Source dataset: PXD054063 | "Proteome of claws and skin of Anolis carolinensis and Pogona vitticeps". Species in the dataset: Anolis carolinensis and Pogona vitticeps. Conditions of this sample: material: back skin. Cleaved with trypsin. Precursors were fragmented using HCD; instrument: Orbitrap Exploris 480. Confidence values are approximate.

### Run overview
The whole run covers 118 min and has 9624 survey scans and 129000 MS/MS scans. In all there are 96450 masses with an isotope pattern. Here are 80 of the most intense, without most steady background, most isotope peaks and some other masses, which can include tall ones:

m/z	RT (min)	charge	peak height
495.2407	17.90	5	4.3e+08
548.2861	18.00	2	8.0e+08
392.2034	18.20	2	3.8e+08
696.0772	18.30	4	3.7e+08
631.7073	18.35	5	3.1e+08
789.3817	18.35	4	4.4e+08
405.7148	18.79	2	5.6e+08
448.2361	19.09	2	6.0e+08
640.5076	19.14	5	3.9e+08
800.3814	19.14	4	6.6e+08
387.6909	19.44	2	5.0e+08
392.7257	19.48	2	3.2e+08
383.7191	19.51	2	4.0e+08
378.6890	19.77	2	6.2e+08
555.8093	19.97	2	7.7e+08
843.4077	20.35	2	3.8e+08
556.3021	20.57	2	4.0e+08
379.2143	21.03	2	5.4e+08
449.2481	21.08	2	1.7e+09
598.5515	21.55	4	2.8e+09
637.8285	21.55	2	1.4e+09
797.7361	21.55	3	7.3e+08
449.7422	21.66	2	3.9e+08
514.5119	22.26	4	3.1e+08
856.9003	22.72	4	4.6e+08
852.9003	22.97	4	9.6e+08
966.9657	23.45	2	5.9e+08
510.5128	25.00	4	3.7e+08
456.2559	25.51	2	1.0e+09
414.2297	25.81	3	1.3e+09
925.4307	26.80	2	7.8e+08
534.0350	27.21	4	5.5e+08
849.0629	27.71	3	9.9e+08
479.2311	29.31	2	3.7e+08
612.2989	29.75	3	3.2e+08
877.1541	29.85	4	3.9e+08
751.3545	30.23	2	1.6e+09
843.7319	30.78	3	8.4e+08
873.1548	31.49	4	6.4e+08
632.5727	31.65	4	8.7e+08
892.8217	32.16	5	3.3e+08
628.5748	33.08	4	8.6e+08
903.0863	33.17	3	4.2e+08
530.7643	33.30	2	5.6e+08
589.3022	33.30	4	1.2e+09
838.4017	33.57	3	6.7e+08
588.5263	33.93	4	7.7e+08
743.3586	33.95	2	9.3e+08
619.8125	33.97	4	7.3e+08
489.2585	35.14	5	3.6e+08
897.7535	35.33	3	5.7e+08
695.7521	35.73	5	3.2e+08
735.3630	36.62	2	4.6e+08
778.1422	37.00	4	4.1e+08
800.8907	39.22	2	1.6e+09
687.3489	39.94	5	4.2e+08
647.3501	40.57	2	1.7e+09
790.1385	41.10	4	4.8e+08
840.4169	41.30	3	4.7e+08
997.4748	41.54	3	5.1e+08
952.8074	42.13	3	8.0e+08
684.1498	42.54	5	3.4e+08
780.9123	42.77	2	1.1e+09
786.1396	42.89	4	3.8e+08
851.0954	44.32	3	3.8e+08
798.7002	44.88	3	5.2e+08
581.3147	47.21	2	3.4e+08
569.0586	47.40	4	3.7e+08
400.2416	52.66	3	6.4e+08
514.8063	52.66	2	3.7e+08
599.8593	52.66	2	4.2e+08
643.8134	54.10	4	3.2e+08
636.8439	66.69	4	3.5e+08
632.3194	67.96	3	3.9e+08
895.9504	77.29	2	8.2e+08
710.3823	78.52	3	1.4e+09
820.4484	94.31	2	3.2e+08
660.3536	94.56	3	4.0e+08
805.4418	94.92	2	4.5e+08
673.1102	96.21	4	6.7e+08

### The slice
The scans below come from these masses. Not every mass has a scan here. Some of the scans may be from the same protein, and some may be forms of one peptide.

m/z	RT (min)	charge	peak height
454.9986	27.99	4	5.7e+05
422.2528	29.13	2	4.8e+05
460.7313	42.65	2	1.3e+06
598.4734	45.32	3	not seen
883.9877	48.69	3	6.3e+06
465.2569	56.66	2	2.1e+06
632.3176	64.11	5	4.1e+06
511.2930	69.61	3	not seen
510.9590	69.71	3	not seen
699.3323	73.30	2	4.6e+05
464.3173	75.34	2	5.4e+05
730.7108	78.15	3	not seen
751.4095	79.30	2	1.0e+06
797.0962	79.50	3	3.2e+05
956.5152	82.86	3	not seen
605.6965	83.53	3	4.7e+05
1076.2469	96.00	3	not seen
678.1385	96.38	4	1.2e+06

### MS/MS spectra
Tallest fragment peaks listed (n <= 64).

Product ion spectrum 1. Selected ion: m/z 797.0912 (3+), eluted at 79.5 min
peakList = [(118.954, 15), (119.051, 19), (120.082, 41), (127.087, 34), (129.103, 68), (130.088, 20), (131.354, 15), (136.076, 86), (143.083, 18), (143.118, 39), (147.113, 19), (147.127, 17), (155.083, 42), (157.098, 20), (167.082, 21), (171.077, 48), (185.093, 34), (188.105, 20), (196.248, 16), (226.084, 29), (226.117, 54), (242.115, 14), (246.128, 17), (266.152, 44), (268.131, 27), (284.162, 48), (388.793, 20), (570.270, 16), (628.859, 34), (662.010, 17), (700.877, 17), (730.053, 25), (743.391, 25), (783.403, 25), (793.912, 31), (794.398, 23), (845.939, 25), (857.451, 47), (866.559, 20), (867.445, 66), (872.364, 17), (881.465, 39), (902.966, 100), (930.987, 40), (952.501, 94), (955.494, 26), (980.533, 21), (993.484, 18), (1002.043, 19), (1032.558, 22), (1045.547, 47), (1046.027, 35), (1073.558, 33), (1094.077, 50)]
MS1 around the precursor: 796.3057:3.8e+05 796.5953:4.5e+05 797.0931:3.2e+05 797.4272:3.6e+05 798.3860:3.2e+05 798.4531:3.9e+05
Suggested sequence: TTPSVVAFTNDGERLVGMPAK[+43.0058]R
Estimated confidence: very weak
Assigned peaks: 902.966 y16²⁺ | 952.501 y17²⁺ | 867.445 y15²⁺ | 1094.077 y20²⁺ | 284.162 int(PSV) | 1045.547 y19²⁺ | 266.152 int(PSV-H2O) | 120.082 Imm-F | 628.859 y11²⁺ | 185.093 b2-H2O | 793.912 y14²⁺ | 743.391 y13²⁺ | 1002.043 y18²⁺

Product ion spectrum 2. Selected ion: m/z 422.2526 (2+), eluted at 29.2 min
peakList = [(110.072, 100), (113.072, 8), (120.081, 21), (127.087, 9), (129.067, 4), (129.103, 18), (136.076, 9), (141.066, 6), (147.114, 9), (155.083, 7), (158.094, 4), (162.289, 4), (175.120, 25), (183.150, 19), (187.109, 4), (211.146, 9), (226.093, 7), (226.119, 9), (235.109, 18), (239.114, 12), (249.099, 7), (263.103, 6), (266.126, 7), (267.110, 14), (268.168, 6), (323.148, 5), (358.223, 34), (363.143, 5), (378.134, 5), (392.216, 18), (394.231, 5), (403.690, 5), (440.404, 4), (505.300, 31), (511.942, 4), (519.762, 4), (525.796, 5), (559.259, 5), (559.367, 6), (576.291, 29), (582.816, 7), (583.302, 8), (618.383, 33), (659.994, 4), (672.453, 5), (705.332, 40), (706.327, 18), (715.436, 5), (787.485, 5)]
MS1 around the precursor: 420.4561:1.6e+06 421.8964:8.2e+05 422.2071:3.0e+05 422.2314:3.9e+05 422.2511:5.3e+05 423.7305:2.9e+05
Suggested sequence: AGPLISSAK
Estimated confidence: very strong
Assigned peaks: 358.223 y7²⁺ | 618.383 y6 | 505.300 y5 | 392.216 y4 | 129.103 y1-H2O | 147.114 y1 | 226.119 b3 | 268.168 int(GPL) | 715.436 y7 | 129.067 b2

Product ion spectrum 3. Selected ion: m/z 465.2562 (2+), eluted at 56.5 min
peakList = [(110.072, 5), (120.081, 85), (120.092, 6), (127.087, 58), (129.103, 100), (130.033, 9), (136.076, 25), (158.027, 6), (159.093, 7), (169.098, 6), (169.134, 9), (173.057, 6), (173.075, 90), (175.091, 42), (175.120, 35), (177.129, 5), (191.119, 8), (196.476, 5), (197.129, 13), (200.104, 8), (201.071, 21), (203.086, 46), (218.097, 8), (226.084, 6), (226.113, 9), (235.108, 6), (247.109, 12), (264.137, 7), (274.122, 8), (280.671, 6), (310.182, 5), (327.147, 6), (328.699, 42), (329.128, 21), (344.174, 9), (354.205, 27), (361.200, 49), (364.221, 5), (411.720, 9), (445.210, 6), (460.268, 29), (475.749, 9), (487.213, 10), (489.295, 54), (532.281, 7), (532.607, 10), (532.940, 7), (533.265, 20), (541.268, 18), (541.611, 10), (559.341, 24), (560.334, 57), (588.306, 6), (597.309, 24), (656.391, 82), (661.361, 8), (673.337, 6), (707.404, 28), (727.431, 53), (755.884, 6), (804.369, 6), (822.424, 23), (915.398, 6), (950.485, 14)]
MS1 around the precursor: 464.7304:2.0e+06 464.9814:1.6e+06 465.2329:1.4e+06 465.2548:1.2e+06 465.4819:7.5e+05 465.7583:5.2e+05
Suggested sequence: AMAPVVWR
Estimated confidence: very strong
Assigned peaks: 656.391 y5 | 727.431 y6 | 361.200 y2 | 203.086 b2 | 175.091 a2 | 328.699 y5²⁺ | 175.120 y1 | 460.268 y3 | 559.341 y4 | 344.174 y2-NH3 | 274.122 b3 | 159.093 Imm-W | 364.221 y6²⁺

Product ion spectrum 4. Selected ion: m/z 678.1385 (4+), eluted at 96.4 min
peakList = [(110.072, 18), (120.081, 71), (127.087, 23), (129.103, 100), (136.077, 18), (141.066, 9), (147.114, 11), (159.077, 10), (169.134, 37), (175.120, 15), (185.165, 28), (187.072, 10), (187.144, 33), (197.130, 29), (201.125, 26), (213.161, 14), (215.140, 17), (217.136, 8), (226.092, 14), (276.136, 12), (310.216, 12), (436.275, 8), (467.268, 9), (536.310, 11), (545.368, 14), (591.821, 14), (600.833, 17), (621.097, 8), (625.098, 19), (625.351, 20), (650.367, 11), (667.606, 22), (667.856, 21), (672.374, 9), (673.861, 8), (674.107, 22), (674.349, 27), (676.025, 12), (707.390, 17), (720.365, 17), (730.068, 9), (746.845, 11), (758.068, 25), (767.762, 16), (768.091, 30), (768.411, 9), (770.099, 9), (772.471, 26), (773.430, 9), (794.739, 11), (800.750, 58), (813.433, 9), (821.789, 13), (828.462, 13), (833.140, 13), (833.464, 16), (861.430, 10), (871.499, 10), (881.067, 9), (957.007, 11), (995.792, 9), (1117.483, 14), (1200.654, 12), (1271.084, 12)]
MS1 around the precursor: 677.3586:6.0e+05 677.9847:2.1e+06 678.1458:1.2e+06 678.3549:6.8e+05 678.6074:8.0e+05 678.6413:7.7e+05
Suggested sequence: VLPVLFKEELQNVEAEVGEKAVLR
Estimated confidence: very strong
Assigned peaks: 120.081 Imm-F | 768.091 y20³⁺ iso1 | 185.165 a2 | 772.471 y7 | 625.351 y22⁴⁺ iso1 | 625.098 y22⁴⁺ | 600.833 y11²⁺ | 707.390 y13²⁺ | 767.762 y20³⁺ | 175.120 y1 | 591.821 y11-H2O²⁺ | 213.161 b2 | 833.140 y22³⁺ | 310.216 b3 | 1200.654 y11 | 536.310 y10²⁺ | 957.007 y17²⁺ | 650.367 y12²⁺ | 730.068 y19³⁺ | 436.275 y8²⁺

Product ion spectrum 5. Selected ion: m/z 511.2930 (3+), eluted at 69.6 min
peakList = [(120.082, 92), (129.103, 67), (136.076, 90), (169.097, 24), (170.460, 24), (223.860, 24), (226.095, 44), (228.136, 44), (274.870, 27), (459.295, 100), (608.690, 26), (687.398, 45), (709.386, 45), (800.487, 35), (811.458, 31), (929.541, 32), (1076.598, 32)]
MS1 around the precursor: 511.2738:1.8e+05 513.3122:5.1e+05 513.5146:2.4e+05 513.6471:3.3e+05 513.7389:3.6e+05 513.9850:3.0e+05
Suggested sequence: LGGVQFEIDLPSKK picked at isotope +1
Estimated confidence: very strong
Assigned peaks: 459.295 y4 | 120.082 Imm-F | 129.103 y1-H2O | 709.386 y13²⁺ | 687.398 y6 | 228.136 b3 | 800.487 y7 | 1076.598 y9 | 929.541 y8

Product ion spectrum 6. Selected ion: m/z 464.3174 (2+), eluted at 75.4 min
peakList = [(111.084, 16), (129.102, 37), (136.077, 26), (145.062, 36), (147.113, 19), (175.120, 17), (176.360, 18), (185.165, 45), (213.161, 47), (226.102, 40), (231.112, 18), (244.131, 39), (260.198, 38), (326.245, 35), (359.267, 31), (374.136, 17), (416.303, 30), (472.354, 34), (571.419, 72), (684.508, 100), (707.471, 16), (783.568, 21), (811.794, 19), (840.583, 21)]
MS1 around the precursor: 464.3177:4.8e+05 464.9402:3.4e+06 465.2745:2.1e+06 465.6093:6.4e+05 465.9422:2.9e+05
Suggested sequence: SGVIVLVIK
Estimated confidence: very strong
Assigned peaks: 684.508 y6 | 571.419 y5 | 213.161 int(VI) | 185.165 int(VI-CO) | 244.131 b3 | 260.198 y2 | 129.102 y1-H2O | 145.062 b2 | 326.245 int(IVL) | 472.354 y4 | 359.267 y3 | 783.568 y7 | 840.583 y8 | 147.113 y1

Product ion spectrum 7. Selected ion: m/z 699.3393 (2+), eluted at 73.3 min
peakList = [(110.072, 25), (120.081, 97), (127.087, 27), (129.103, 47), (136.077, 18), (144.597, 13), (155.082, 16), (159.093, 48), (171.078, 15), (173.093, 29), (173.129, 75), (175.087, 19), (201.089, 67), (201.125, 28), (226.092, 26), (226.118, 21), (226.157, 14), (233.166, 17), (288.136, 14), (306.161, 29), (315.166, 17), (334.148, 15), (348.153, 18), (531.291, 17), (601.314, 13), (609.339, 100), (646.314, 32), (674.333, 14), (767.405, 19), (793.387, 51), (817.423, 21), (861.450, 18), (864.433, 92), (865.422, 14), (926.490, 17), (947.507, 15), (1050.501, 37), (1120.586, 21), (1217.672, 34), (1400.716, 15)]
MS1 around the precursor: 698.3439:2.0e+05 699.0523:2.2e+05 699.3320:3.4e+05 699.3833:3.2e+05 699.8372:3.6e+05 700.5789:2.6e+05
Suggested sequence: AEFWAFDAQQGK
Estimated confidence: strong
Assigned peaks: 120.081 Imm-F | 864.433 y8 | 201.089 b2 | 793.387 y7 | 159.093 Imm-W | 129.103 y1-H2O | 1050.501 y9 | 646.314 y6 | 173.093 a2 | 348.153 b3 | 531.291 y5 | 315.166 y3-NH3

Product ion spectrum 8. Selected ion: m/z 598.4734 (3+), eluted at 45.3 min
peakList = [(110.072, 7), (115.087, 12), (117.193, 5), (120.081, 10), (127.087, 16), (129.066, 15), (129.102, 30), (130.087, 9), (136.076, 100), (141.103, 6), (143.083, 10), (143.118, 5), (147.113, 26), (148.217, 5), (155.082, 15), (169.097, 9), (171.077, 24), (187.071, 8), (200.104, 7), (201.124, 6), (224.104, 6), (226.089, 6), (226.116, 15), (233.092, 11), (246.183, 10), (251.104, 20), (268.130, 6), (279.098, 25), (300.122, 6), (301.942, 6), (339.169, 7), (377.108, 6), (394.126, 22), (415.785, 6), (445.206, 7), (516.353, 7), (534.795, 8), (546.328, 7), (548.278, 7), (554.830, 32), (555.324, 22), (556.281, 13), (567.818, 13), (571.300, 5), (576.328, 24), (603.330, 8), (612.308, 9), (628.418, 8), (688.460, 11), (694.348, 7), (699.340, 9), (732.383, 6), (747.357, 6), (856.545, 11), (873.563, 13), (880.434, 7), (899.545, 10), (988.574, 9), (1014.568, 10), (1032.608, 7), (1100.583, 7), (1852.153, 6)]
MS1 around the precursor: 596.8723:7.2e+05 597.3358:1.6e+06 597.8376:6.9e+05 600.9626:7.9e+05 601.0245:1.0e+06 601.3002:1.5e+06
Suggested sequence: unidentified

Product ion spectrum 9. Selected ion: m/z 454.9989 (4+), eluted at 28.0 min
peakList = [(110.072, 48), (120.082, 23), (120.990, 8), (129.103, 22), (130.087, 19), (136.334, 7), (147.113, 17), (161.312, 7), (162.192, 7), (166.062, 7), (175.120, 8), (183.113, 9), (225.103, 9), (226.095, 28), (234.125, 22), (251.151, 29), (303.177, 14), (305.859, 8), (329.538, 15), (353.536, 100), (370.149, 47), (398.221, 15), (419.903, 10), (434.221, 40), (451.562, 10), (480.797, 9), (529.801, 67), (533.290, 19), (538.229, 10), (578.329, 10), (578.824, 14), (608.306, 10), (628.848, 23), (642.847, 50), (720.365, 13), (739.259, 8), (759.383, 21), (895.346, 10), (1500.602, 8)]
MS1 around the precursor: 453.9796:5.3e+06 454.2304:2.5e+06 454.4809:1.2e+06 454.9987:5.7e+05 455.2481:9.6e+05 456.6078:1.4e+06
Suggested sequence: VRPSPHRLDPEVMQR
Estimated confidence: strong
Assigned peaks: 353.536 b9³⁺ | 529.801 b9²⁺ | 642.847 b11²⁺ | 110.072 Imm-H | 434.221 y3 | 120.082 b2-NH3²⁺ | 759.383 y6 | 533.290 y4 | 303.177 y2 | 578.329 b10²⁺ | 175.120 y1

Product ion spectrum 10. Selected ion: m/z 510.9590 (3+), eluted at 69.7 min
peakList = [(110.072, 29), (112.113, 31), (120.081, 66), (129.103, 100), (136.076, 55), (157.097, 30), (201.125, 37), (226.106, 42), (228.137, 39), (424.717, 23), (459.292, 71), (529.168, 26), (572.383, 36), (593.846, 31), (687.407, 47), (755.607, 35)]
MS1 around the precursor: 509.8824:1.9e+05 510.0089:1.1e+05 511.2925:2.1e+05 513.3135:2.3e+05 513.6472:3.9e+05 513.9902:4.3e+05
Suggested sequence: LGGVQFEIDLPSKK
Estimated confidence: strong
Assigned peaks: 129.103 y1-H2O | 459.292 y4 | 120.081 Imm-F | 687.407 y6 | 228.137 b3 | 572.383 y5

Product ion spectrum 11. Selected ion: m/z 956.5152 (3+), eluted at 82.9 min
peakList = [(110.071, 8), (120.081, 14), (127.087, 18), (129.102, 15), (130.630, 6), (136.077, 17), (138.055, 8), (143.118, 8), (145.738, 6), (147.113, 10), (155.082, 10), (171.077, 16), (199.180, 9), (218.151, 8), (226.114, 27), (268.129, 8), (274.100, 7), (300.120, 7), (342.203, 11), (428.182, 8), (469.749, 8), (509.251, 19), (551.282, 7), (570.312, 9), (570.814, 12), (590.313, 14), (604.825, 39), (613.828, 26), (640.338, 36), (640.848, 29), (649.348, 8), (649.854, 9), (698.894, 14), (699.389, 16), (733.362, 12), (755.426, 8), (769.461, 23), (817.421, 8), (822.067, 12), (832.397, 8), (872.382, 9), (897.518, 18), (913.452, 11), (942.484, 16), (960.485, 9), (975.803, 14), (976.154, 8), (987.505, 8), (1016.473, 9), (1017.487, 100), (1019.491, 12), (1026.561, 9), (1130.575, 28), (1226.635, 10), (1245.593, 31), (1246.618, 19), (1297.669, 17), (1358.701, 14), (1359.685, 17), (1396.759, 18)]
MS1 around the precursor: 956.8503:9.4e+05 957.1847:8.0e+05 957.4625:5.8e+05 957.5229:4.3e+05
Suggested sequence: ATVERLVQQGGSAVLLDLPQSDGESVAK
Estimated confidence: strong
Assigned peaks: 1017.487 y10 | 604.825 b12-H2O²⁺ | 640.338 b13-H2O²⁺ | 1245.593 y12 | 1130.575 y11 | 613.828 b12²⁺ | 769.461 b7 | 509.251 y10²⁺ | 1396.759 b14 | 897.518 b8 | 1297.669 b13 | 129.102 y1-H2O | 590.313 y6 | 698.894 b14²⁺ | 1358.701 y13 | 570.814 b11²⁺ iso1 | 913.452 y19-NH3²⁺ | 342.203 int(LLD) | 155.082 b2-H2O | 1226.635 b12 | 147.113 y1 | 570.312 b11²⁺ | 649.854 b13²⁺ iso1 | 755.426 b15²⁺ | 649.348 b13²⁺ | 218.151 y2 | 428.182 int(PQSD)

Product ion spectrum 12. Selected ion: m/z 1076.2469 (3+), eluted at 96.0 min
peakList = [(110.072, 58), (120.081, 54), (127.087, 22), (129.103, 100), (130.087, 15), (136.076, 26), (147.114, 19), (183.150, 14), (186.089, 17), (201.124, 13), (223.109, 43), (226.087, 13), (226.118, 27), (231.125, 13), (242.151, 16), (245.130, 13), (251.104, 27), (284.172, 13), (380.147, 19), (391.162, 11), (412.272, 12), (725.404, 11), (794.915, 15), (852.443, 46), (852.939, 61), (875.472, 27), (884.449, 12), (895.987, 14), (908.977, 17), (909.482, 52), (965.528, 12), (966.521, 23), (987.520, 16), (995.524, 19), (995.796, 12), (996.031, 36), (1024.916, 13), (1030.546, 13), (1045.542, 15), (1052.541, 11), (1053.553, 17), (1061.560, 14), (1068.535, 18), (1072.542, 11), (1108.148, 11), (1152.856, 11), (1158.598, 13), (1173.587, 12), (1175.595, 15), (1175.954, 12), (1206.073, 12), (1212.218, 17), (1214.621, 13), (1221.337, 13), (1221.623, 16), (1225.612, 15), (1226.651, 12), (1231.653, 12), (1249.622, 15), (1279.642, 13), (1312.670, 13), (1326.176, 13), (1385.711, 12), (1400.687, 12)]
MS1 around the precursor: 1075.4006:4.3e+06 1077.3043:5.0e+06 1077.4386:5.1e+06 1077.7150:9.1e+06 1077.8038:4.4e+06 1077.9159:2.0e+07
Suggested sequence: no confident match

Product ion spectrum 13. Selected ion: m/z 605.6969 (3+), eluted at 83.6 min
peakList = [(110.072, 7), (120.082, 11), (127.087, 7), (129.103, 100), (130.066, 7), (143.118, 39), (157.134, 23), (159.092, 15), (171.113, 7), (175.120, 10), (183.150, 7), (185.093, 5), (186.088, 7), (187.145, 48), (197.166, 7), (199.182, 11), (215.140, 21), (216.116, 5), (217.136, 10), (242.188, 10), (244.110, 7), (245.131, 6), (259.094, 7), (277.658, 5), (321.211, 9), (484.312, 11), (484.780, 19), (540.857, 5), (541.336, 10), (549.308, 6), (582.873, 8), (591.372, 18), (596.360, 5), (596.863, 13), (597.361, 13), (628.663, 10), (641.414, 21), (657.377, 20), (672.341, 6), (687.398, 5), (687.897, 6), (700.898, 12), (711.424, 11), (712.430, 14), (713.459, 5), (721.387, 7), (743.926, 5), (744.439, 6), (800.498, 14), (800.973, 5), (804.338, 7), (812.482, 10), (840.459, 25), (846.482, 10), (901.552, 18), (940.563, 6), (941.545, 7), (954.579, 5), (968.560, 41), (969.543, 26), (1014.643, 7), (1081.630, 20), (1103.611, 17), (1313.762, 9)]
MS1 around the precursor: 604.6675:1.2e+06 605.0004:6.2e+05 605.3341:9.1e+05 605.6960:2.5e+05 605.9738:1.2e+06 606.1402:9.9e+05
Suggested sequence: TIIIEETITTVVKTPR picked at isotope +1
Estimated confidence: very strong
Assigned peaks: 187.145 a2 | 215.140 b2 | 901.552 y8 | 800.498 y7 | 712.430 b13-H2O²⁺ | 175.120 y1 | 1313.762 b12 | 1014.643 y9 | 687.897 y12²⁺ iso1 | 687.398 y12²⁺ | 743.926 y13²⁺

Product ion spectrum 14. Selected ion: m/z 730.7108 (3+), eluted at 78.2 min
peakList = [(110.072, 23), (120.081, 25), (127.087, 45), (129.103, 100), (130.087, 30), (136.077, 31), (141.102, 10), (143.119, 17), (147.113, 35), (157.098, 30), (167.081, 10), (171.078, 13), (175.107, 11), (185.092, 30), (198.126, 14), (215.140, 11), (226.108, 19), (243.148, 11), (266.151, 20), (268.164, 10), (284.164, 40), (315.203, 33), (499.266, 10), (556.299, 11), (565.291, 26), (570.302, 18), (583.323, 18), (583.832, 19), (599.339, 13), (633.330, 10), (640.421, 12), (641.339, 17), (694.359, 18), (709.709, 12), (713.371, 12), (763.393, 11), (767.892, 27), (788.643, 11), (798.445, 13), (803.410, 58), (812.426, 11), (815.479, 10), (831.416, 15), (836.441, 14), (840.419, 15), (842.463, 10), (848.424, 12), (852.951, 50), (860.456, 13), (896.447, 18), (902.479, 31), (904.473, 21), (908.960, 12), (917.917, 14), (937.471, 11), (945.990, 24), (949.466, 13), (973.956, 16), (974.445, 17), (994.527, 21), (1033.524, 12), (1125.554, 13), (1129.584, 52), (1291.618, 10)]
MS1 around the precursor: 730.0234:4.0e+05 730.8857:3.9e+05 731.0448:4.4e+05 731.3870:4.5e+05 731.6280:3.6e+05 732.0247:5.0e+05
Suggested sequence: TTPSVVAFTNDGERLVGMPAK
Estimated confidence: strong
Assigned peaks: 129.103 y1-H2O | 803.410 y15²⁺ | 852.951 y16²⁺ | 284.164 int(PSV) | 147.113 y1 | 315.203 y3 | 902.479 y17²⁺ | 185.092 b2-H2O | 130.087 y1-NH3 | 767.892 y14²⁺ | 120.081 Imm-F | 945.990 y18²⁺ | 994.527 y19²⁺ | 904.473 b9 | 266.151 int(PSV-H2O) | 694.359 y13²⁺ | 175.107 a2 | 937.471 y18-NH3²⁺

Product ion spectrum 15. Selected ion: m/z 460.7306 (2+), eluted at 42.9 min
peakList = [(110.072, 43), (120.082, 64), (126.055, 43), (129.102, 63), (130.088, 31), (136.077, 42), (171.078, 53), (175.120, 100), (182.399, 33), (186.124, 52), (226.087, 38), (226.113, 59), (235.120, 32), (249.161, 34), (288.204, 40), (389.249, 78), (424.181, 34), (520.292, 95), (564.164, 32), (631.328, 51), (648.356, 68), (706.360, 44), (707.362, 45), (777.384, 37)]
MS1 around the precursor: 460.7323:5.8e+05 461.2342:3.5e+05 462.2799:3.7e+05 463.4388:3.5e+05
Suggested sequence: [+42.0106]-TEQMTLR
Estimated confidence: very strong
Assigned peaks: 175.120 y1 | 520.292 y4 | 389.249 y3 | 648.356 y5 | 631.328 y5-NH3 | 288.204 y2 | 777.384 y6

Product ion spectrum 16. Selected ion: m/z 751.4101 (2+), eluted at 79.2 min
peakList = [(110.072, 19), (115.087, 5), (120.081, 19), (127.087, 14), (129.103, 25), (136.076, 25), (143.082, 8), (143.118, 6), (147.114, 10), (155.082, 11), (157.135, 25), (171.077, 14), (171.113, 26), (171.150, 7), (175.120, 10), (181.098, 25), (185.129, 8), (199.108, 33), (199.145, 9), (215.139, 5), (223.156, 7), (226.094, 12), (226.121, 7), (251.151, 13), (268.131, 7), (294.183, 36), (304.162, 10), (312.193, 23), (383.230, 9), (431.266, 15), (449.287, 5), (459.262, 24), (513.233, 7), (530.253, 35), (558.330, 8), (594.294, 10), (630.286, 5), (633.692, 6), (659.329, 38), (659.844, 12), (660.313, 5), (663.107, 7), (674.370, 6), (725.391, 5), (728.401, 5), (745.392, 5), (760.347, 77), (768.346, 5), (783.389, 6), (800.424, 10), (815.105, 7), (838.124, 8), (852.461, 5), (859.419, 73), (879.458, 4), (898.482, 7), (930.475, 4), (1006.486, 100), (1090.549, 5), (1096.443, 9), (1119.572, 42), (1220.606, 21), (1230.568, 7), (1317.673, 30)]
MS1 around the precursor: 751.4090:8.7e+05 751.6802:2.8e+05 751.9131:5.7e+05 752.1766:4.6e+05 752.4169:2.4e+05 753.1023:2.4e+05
Suggested sequence: AIPTLFVTEPEER
Estimated confidence: strong
Assigned peaks: 1006.486 y8 | 760.347 y6 | 859.419 y7 | 1119.572 y9 | 294.183 int(IPT-H2O) | 530.253 y4 | 199.108 int(PT) | 1317.673 y11 | 171.113 int(PT-CO) | 157.135 a2 | 181.098 int(PT-H2O) | 459.262 int(PTLF) | 312.193 int(IPT) | 1220.606 y10 | 120.081 Imm-F | 175.120 y1 | 304.162 y2 | 383.230 b4 | 185.129 b2 | 558.330 int(PTLFV) | 513.233 y4-NH3 | 215.139 int(TL)

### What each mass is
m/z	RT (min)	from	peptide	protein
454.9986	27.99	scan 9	VRPSPHRLDPEVMQR	OBSCN
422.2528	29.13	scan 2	AGPLISSAK	OBSCN
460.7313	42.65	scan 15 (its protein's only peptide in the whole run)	[+42.0106]-TEQMTLR	RACK1 (rests on one peptide)
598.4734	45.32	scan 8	unknown	-
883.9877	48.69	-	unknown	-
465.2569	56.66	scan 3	AMAPVVWR	OBSCN
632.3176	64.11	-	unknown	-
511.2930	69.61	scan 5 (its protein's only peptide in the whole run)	LGGVQFEIDLPSKK picked at isotope +1	ATOX1 (rests on one peptide)
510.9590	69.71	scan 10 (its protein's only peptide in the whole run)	LGGVQFEIDLPSKK	ATOX1 (rests on one peptide)
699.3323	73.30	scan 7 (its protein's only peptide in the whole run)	AEFWAFDAQQGK	Protein AMBP (A0A6J0UVN9) (rests on one peptide)
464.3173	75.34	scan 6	SGVIVLVIK	OBSCN
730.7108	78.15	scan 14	TTPSVVAFTNDGERLVGMPAK	HSPA9
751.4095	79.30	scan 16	AIPTLFVTEPEER	OBSCN
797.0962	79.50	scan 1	TTPSVVAFTNDGERLVGMPAK[+43.0058]R (only a guess)	HSPA9, if the peptide is right
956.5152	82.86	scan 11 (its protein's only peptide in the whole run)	ATVERLVQQGGSAVLLDLPQSDGESVAK	HSD17B10 (rests on one peptide)
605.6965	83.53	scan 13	TIIIEETITTVVKTPR picked at isotope +1	OBSCN
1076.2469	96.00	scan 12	unknown	-
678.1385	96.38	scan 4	VLPVLFKEELQNVEAEVGEKAVLR	OBSCN

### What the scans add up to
- Scans 2, 3, 4, 6, 9, 13 and 16: 7 peptides of Obscurin isoform X5 (OBSCN, A0ABM5GMQ0). These scans cover residues 4832-4839, 4892-4915, 5059-5067, 6909-6917, 6977-6992 and 7025-7052 of its 7452 residues.